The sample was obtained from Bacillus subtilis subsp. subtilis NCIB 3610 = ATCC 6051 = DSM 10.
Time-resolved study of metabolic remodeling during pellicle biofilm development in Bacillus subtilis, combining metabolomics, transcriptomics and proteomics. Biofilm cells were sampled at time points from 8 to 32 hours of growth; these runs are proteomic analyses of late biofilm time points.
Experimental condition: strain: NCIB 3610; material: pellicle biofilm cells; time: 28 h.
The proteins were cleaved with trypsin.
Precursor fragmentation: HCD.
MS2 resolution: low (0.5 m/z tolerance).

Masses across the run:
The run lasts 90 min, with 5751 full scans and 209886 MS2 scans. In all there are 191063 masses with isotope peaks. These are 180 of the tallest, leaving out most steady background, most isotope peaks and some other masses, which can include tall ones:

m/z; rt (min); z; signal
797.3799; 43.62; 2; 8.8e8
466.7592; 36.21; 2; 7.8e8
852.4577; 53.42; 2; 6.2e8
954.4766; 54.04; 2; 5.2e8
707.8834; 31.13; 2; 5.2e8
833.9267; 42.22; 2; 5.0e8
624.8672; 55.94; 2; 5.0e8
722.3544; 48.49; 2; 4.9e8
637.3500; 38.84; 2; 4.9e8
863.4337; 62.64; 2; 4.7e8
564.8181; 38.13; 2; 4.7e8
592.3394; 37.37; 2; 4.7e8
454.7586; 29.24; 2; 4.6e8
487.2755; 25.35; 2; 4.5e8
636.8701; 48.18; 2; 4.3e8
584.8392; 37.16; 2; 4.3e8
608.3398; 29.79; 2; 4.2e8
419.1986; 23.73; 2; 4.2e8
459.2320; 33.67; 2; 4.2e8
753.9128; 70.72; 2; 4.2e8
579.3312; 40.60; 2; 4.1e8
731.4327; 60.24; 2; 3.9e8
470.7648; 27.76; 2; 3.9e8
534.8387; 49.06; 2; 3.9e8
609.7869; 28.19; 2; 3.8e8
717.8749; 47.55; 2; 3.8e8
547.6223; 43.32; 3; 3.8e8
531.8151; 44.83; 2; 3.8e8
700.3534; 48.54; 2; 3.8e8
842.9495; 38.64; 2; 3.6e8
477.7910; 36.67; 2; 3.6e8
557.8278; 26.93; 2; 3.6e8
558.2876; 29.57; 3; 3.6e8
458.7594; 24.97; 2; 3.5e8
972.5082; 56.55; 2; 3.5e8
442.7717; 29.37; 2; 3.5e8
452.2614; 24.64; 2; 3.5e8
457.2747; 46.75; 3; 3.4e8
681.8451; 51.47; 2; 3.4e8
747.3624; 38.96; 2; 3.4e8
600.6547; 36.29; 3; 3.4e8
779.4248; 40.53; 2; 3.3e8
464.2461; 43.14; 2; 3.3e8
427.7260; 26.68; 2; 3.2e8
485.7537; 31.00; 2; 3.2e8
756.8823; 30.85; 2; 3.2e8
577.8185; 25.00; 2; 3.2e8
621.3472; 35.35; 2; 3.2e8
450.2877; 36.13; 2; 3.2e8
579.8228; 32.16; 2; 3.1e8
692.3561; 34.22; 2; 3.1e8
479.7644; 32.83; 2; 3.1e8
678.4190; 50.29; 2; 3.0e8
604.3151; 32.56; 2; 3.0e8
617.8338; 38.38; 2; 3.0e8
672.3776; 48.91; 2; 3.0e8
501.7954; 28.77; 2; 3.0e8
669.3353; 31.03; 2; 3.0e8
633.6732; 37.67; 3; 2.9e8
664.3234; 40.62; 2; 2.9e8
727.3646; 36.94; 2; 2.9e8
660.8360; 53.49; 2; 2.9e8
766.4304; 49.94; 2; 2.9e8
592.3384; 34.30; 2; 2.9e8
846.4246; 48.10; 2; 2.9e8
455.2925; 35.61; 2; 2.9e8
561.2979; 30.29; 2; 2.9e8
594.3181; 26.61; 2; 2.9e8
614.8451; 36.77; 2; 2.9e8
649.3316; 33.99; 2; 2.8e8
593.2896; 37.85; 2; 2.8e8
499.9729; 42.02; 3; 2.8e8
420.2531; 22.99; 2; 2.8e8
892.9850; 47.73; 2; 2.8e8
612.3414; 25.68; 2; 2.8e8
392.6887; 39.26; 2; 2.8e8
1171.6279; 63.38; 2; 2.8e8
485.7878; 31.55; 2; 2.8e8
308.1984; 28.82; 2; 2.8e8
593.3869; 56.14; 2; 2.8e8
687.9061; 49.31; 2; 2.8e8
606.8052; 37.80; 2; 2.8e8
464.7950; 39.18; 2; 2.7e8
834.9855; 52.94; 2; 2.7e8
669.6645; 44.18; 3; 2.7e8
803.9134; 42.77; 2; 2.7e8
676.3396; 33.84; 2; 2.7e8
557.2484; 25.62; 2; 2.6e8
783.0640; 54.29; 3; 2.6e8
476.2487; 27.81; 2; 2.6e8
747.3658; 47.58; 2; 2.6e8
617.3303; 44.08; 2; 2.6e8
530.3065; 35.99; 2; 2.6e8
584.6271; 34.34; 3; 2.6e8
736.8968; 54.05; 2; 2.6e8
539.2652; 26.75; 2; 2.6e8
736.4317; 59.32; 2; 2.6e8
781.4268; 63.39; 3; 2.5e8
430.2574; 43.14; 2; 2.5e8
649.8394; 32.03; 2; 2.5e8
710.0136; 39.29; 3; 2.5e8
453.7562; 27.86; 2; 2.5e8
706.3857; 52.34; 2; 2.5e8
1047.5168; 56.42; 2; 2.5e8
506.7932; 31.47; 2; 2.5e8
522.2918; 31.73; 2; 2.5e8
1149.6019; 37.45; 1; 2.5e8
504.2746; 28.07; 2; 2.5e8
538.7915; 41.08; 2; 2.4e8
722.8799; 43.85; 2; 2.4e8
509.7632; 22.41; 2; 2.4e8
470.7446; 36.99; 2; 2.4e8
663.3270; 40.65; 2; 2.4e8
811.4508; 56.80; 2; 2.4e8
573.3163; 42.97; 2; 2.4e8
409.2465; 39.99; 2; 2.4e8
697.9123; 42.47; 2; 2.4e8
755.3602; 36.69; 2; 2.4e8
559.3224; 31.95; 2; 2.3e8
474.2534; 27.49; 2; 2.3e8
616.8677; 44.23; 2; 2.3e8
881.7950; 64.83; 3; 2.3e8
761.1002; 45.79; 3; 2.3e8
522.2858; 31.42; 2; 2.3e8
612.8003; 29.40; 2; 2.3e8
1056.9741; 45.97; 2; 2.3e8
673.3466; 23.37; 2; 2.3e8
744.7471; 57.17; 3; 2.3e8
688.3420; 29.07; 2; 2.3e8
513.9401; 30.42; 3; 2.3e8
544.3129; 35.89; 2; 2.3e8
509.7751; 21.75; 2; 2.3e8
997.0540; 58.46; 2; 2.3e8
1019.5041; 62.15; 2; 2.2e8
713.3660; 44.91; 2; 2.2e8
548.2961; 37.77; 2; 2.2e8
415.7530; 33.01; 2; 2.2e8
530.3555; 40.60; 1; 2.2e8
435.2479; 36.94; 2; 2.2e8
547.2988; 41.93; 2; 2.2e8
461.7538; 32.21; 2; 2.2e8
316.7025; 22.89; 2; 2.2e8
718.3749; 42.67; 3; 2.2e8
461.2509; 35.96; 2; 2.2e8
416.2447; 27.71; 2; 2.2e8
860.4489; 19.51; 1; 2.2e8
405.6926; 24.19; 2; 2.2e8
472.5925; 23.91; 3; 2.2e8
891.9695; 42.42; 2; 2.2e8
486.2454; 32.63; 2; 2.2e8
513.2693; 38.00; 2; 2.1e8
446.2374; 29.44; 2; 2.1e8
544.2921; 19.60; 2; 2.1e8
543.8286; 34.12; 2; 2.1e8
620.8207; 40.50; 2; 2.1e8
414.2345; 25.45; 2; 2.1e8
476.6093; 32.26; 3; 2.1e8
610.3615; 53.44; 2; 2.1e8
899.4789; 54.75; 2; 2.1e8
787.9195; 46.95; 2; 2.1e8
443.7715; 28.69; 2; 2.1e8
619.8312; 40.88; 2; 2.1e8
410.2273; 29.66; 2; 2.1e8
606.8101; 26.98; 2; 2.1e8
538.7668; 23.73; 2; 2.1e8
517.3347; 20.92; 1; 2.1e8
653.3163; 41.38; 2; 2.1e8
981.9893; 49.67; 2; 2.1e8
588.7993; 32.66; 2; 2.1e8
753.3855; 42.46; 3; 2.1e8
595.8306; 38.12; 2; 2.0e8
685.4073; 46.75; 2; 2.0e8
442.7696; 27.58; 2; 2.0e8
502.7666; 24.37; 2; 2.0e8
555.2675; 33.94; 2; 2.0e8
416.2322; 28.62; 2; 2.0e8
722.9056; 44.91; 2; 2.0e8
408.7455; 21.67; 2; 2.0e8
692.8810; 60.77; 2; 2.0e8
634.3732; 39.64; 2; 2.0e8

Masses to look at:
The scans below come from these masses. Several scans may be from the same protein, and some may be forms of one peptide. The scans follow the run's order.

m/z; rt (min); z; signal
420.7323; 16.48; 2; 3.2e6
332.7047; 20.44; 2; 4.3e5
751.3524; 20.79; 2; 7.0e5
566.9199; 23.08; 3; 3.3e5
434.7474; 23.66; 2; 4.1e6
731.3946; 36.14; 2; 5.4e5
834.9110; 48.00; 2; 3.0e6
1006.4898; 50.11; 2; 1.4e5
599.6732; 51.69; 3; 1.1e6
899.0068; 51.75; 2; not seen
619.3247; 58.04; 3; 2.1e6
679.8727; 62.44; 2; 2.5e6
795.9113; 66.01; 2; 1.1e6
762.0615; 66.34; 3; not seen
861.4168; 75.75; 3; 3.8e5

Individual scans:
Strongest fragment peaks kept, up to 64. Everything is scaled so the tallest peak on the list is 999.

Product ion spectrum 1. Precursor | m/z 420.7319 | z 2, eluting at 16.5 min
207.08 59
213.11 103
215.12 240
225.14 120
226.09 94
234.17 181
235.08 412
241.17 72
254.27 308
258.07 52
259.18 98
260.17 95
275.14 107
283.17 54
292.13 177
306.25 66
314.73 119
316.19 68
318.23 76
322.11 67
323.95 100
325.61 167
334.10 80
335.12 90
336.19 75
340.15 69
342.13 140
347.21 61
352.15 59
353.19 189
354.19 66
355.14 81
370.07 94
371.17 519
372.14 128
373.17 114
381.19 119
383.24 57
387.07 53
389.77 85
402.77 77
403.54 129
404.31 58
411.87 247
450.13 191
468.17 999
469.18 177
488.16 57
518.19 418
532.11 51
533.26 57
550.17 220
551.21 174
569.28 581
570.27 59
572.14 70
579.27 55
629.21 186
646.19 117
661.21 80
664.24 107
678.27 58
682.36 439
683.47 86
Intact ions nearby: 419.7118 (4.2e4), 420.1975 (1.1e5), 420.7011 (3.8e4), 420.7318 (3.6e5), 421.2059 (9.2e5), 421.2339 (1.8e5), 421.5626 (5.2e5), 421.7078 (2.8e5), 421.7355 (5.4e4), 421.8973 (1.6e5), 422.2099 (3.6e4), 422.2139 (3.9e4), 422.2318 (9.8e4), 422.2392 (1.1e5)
Fragment assignments: none made
Rank 1: unassigned

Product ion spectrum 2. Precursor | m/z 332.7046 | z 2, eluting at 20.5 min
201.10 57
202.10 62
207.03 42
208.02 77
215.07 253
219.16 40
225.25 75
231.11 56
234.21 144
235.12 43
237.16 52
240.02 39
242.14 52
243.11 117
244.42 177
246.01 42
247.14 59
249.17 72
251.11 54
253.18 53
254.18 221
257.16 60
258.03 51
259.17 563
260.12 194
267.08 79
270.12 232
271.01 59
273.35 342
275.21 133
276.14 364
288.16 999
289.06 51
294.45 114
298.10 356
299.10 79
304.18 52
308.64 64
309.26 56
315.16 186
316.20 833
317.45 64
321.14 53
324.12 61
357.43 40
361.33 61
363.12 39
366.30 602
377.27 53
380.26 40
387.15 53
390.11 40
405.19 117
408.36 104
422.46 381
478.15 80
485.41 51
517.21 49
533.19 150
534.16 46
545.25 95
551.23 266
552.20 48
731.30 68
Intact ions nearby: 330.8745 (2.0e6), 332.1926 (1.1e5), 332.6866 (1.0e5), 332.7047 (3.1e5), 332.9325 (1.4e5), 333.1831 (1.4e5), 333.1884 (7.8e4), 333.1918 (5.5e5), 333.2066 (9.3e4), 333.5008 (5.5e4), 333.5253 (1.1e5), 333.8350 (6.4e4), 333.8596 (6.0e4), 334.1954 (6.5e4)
Fragment assignments: none made
Rank 1: unidentified

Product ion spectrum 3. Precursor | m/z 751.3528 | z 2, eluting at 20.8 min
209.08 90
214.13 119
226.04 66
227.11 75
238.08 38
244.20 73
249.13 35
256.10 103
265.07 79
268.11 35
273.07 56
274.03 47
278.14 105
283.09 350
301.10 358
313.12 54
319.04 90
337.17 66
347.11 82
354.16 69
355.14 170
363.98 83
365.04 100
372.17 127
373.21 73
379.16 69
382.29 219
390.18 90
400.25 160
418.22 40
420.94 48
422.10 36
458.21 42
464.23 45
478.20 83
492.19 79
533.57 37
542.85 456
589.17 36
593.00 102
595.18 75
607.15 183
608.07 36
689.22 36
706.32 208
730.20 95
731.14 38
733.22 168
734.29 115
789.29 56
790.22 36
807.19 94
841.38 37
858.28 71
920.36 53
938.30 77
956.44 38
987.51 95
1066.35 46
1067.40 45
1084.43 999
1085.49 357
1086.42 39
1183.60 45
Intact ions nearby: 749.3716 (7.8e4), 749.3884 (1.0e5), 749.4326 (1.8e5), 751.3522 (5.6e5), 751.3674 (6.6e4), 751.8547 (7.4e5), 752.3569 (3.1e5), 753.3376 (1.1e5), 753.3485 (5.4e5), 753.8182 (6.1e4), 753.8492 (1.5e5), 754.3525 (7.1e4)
Fragment assignments: [(278.14, "y2"), (379.16, "y3"), (478.20, "y4"), (593.00, "y5"), (730.20, "y6"), (858.28, "y7"), (987.51, "y8"), (1084.43, "y9"), (542.85, "y9++"), (1183.60, "y10"), (319.04, "b4"), (418.22, "b5"), (841.38, "y7-NH3"), (1066.35, "y9-H2O"), (214.13, "b3-H2O"), (301.10, "b4-H2O"), (400.25, "b5-H2O"), (390.18, "a5"), (731.14, "y6 iso1"), (1085.49, "y9 iso1")]
Rank 1: GSSSVPEQHDVTMK
Reliability: 0.99

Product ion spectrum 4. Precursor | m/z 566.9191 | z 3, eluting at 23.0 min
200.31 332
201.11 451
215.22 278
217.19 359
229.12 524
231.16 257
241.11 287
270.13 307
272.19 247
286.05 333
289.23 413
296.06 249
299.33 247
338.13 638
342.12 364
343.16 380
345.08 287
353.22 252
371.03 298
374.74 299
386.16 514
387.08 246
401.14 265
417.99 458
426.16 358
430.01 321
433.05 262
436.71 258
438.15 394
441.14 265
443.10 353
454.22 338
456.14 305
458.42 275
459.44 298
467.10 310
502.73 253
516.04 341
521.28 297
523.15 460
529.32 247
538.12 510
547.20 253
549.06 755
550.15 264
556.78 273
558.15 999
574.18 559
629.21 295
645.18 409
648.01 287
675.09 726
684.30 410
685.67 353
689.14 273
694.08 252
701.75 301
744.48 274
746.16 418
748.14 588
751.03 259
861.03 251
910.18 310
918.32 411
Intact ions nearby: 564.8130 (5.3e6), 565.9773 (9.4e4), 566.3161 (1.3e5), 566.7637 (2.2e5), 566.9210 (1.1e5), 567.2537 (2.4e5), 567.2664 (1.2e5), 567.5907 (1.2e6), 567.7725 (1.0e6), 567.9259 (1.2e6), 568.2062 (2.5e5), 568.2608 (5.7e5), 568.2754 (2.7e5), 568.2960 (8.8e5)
Fragment assignments: none made
Rank 1: no reliable match

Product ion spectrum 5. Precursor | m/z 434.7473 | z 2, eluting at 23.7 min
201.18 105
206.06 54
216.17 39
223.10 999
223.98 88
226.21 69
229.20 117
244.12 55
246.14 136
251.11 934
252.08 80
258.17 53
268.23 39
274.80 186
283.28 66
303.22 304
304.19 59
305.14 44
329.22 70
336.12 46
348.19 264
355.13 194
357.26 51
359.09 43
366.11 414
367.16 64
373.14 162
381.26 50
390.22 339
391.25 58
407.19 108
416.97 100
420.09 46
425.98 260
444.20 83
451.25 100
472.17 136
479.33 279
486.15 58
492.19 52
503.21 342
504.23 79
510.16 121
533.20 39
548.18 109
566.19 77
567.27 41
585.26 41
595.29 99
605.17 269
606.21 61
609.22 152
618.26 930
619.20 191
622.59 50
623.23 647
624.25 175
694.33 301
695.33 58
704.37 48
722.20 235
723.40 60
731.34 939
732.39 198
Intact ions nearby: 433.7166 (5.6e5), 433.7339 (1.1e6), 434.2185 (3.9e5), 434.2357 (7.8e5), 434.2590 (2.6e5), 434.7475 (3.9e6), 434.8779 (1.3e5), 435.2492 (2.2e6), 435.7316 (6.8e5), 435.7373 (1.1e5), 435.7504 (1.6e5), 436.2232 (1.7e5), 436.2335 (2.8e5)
Fragment assignments: [(246.14, "y2"), (303.22, "y3"), (390.22, "y4"), (503.21, "y5"), (618.26, "y6"), (731.34, "y7"), (251.11, "b2"), (366.11, "b3"), (479.33, "b4"), (566.19, "b5"), (623.23, "b6"), (722.20, "b7"), (373.14, "y4-NH3"), (348.19, "b3-H2O"), (548.18, "b5-H2O"), (605.17, "b6-H2O"), (704.37, "b7-H2O"), (223.10, "a2"), (451.25, "a4"), (595.29, "a6"), (425.98, "precursor-H2O++"), (367.16, "b3 iso1"), (391.25, "y4 iso1"), (504.23, "y5 iso1"), (606.21, "b6-H2O iso1"), (619.20, "y6 iso1"), (624.25, "b6 iso1"), (732.39, "y7 iso1")]
Rank 1: HLDISGVK
Reliability: 0.99

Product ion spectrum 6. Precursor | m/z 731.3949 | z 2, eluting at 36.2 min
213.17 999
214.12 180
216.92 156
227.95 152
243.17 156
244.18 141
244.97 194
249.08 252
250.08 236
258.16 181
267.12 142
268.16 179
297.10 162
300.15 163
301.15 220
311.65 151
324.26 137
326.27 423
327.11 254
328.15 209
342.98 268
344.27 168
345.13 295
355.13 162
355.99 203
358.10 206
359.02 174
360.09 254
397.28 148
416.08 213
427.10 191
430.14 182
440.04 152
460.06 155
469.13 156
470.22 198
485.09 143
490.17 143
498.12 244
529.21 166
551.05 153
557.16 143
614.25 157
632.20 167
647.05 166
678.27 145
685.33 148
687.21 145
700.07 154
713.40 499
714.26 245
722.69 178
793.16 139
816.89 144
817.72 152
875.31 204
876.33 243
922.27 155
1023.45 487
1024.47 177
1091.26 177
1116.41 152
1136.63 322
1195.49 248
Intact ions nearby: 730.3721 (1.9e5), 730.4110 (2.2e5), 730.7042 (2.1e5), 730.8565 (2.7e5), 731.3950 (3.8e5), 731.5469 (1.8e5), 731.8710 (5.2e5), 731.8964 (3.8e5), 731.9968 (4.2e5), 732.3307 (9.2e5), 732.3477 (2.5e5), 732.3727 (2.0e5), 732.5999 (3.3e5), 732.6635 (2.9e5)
Fragment assignments: [(678.27, "y7"), (397.28, "y8++"), (922.27, "y9"), (1023.45, "y10"), (1136.63, "y11"), (213.17, "b2"), (326.27, "b3"), (722.69, "precursor-H2O++"), (1024.47, "y10 iso1")]
Rank 1: LVLLTEDASSNTAK
Reliability: 0.90

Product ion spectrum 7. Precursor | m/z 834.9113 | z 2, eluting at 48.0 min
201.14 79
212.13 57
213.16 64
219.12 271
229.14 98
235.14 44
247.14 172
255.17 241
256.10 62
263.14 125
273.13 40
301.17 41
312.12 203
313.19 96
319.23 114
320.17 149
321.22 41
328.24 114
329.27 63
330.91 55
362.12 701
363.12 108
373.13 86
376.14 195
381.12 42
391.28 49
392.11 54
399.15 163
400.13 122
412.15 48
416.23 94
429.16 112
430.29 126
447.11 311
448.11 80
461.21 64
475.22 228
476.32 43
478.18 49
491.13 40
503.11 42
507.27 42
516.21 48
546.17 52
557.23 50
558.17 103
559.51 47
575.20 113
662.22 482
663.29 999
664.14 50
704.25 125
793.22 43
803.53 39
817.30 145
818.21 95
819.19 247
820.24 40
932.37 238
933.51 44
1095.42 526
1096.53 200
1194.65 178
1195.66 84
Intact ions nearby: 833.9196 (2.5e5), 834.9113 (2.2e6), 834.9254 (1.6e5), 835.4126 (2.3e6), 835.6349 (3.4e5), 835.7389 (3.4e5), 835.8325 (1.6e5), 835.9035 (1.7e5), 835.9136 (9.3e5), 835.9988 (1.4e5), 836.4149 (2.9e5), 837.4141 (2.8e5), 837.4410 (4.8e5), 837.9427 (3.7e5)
Fragment assignments: [(319.23, "y3"), (447.11, "y4"), (575.20, "y5"), (704.25, "y6"), (819.19, "y7"), (932.37, "y8"), (1095.42, "y9"), (247.14, "b2"), (362.12, "b3"), (475.22, "b4"), (301.17, "y3-H2O"), (429.16, "y4-H2O"), (558.17, "y5-NH3"), (229.14, "b2-H2O"), (219.12, "a2"), (363.12, "b3 iso1"), (448.11, "y4 iso1"), (476.32, "b4 iso1"), (820.24, "y7 iso1"), (933.51, "y8 iso1"), (1096.53, "y9 iso1")]
Rank 1: VFDLVYLDEQQGDK
Reliability: 0.99

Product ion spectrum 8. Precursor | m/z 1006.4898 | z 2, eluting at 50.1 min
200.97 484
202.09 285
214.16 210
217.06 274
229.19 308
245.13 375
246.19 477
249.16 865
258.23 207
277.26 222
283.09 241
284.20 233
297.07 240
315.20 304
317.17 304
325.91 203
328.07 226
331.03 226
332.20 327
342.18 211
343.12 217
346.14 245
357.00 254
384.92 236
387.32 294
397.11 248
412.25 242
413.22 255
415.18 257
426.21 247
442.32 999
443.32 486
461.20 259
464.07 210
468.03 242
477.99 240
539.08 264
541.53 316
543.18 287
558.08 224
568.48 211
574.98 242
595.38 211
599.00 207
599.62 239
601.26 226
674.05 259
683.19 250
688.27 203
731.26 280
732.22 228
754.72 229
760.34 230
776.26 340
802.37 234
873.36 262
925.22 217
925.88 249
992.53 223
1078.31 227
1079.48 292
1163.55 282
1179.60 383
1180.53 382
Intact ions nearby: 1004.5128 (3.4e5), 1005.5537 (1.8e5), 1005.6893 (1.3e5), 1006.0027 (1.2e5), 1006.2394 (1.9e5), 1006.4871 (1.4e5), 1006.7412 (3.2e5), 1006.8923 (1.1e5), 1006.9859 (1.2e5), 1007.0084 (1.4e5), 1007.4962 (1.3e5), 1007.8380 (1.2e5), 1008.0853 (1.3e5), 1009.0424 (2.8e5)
Fragment assignments: none made
Rank 1: no confident match

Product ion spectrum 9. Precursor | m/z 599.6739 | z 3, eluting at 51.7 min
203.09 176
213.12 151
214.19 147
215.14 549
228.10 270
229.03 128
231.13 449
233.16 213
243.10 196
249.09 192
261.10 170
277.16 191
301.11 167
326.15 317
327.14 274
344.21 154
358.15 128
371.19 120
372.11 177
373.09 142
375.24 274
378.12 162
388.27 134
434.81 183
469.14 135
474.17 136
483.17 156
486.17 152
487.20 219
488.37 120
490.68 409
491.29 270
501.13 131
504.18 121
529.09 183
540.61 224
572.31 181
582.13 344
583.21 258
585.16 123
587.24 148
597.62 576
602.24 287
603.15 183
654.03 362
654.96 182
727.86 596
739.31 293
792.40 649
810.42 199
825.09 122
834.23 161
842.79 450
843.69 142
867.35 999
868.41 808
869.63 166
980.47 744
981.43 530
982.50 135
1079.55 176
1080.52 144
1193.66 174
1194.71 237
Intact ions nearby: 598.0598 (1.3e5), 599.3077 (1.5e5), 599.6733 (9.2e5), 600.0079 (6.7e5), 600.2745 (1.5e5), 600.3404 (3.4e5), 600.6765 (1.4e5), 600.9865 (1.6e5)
Fragment assignments: [(602.24, "y5"), (739.31, "y6"), (810.42, "y7"), (867.35, "y8"), (980.47, "y9"), (490.68, "y9++"), (1079.55, "y10"), (1193.66, "y11"), (597.62, "y11++"), (654.03, "y12++"), (727.86, "y13++"), (792.40, "y14++"), (842.79, "y15++"), (215.14, "b2"), (344.21, "b3"), (326.15, "b3-H2O"), (981.43, "y9 iso1"), (1080.52, "y10 iso1")]
Rank 1: ITEFLNVIGAHNSLLR
Reliability: 0.99

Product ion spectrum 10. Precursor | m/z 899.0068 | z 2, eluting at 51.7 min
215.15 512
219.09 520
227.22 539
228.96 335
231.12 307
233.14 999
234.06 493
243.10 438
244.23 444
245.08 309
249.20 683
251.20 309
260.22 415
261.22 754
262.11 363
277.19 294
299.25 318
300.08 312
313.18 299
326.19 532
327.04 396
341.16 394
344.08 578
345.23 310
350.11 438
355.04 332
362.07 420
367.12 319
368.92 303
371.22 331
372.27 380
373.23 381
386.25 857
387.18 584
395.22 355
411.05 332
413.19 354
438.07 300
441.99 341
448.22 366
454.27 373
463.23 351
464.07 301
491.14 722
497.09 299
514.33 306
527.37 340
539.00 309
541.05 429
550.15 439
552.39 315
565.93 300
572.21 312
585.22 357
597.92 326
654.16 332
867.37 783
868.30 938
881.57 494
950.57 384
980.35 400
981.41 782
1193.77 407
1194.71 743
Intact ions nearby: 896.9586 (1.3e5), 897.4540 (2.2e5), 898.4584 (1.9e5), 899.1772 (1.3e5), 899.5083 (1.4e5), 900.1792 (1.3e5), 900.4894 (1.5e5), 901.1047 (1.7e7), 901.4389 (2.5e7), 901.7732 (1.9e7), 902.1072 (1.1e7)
The same neutral mass as scan 9, at another charge and at about the same time. Shared peaks include scan 9's b2, b3, y8 and y9.
Fragment assignments: [(867.37, "y8"), (980.35, "y9"), (215.15, "b2"), (344.08, "b3"), (491.14, "b4")]
Rank 1: ITEFLNVIGAHNSLLR
Reliability: 0.90

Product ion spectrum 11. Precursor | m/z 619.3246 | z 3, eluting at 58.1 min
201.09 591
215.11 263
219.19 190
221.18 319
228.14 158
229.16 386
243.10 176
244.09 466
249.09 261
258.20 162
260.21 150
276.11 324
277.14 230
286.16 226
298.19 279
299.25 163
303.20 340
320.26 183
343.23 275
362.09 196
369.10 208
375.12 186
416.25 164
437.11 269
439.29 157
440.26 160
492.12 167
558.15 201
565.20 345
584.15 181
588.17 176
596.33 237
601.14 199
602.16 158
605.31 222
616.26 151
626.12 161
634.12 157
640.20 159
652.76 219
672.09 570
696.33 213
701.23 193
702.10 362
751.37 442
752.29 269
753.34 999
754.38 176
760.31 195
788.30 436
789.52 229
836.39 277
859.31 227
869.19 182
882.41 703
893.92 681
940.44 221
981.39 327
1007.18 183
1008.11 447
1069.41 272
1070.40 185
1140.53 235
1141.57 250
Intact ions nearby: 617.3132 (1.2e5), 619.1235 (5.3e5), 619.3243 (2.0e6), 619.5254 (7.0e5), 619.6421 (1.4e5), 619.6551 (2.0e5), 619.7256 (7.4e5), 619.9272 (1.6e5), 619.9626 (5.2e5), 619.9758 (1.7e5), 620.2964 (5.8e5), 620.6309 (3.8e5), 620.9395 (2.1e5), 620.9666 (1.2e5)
Fragment assignments: none made
Rank 1: unassigned

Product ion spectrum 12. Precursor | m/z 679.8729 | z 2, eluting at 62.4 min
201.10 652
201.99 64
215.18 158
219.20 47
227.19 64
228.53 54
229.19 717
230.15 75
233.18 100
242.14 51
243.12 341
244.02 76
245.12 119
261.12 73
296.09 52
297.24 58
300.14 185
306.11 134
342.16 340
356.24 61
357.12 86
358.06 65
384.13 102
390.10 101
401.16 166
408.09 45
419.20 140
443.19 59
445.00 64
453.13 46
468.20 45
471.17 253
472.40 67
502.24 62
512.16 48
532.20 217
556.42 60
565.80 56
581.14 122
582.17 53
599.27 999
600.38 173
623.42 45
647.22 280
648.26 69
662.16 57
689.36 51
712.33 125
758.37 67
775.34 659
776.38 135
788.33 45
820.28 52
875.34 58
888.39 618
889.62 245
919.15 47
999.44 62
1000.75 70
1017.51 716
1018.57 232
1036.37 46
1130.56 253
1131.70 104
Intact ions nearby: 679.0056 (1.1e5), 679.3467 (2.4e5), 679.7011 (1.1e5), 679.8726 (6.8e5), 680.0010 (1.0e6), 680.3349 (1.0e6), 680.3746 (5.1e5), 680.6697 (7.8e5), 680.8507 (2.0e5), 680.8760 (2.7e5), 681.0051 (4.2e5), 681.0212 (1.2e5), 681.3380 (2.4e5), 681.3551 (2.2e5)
Fragment assignments: [(306.11, "y2"), (419.20, "y3"), (532.20, "y4"), (647.22, "y5"), (775.34, "y6"), (888.39, "y7"), (1017.51, "y8"), (1130.56, "y9"), (565.80, "y9++"), (229.19, "b2"), (342.16, "b3"), (471.17, "b4"), (712.33, "b6"), (401.16, "y3-H2O"), (758.37, "y6-NH3"), (999.44, "y8-H2O"), (453.13, "b4-H2O"), (201.10, "a2"), (443.19, "a4"), (648.26, "y5 iso1"), (776.38, "y6 iso1"), (1018.57, "y8 iso1"), (1131.70, "y9 iso1")]
Rank 1: DLLEIQDLIMR
Reliability: 0.95

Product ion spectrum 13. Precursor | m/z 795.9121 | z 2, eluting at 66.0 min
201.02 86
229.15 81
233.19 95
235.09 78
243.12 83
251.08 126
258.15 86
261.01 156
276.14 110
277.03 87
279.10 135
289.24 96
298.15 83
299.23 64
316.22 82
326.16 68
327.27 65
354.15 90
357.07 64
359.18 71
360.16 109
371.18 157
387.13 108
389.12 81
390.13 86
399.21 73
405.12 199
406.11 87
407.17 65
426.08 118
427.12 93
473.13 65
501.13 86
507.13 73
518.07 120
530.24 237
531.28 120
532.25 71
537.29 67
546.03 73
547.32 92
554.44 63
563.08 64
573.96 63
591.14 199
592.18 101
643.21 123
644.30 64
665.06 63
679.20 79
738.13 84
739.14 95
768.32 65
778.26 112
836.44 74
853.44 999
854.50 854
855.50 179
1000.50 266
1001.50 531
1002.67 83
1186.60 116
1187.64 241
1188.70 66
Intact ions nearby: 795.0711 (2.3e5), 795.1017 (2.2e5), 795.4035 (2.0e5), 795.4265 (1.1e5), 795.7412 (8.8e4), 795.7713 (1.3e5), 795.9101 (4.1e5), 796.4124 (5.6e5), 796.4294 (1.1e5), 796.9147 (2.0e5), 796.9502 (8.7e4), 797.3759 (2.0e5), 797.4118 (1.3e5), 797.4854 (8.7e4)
Fragment assignments: [(289.24, "y2"), (360.16, "y3"), (473.13, "y4"), (530.24, "y5"), (643.21, "y6"), (853.44, "y8"), (1000.50, "y9"), (1186.60, "y10"), (276.14, "b3"), (405.12, "b4"), (591.14, "b5"), (738.13, "b6"), (836.44, "y8-NH3"), (387.13, "b4-H2O"), (563.08, "a5"), (592.18, "b5 iso1"), (644.30, "y6 iso1")]
Rank 1: SGMEWFPLLGLANR
Reliability: 0.99

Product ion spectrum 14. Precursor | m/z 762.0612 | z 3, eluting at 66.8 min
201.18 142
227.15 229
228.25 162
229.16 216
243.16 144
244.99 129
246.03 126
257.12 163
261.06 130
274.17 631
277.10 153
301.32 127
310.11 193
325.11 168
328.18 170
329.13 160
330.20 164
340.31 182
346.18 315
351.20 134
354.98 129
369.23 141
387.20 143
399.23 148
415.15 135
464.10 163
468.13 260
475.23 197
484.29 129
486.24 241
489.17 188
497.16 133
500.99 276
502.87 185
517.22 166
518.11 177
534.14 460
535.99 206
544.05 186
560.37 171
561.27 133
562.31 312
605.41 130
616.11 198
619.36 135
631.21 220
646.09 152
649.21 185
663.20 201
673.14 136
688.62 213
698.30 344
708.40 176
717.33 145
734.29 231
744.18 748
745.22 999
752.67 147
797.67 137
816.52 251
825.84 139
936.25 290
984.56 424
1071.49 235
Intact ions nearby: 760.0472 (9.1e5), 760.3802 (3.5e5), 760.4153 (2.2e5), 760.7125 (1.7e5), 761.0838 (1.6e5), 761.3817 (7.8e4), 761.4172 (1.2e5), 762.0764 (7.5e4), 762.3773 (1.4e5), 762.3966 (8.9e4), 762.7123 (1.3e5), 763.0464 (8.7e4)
Fragment assignments: none made
Rank 1: no reliable match

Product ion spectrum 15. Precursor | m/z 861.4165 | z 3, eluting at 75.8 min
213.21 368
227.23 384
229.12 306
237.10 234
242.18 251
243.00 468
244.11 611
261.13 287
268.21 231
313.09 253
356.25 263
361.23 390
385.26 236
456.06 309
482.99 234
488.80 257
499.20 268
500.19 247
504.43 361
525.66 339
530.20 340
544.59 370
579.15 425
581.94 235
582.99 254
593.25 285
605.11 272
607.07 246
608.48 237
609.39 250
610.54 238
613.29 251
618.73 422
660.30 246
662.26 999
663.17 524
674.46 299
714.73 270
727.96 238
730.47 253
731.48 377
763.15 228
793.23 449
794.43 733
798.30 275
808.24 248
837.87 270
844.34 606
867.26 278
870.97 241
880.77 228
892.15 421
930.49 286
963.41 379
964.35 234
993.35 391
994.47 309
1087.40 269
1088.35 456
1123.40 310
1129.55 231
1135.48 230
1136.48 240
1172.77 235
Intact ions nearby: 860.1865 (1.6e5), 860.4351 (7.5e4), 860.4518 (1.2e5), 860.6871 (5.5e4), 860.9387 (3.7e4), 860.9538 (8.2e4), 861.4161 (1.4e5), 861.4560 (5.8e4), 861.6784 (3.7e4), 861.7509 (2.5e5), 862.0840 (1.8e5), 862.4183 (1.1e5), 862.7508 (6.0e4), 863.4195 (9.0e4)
Fragment assignments: [(361.23, "y3"), (605.11, "y5"), (662.26, "y6"), (793.23, "y7"), (993.35, "y9"), (618.73, "y11++"), (237.10, "b2"), (227.23, "b4++"), (1087.40, "b9"), (544.59, "b9++"), (674.46, "b11++ or y12++"), (663.17, "y6 iso1"), (994.47, "y9 iso1")]
Rank 1: HVESFDNEEFLLETVMGMLSVR
Reliability: 0.98

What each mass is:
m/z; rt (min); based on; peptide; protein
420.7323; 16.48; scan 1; unassigned; -
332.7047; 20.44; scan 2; unassigned; -
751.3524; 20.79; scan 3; GSSSVPEQHDVTMK; yabP
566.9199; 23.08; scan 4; unassigned; -
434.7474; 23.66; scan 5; HLDISGVK; yabP
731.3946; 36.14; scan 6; LVLLTEDASSNTAK; rulQ
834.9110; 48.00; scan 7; VFDLVYLDEQQGDK; yabP
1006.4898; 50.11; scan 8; unassigned; -
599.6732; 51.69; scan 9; ITEFLNVIGAHNSLLR; whiA
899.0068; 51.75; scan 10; ITEFLNVIGAHNSLLR; whiA
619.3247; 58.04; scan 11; unassigned; -
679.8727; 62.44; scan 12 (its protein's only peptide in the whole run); DLLEIQDLIMR; zpdO (rests on one peptide)
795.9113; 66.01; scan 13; SGMEWFPLLGLANR; rulQ
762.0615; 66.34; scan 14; unassigned; -
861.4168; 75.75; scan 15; HVESFDNEEFLLETVMGMLSVR; yabP

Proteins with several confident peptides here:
- Scans 3, 5, 7 and 15: 4 peptides of Spore protein YabP (yabP, P37558). These scans cover residues 9-22, 26-55 and 77-90 of its 100 residues.
- Scans 6 and 13: 2 peptides of RNA-binding protein YlxQ (rulQ, P32729). These scans cover residues 2-15 and 37-50 of its 100 residues.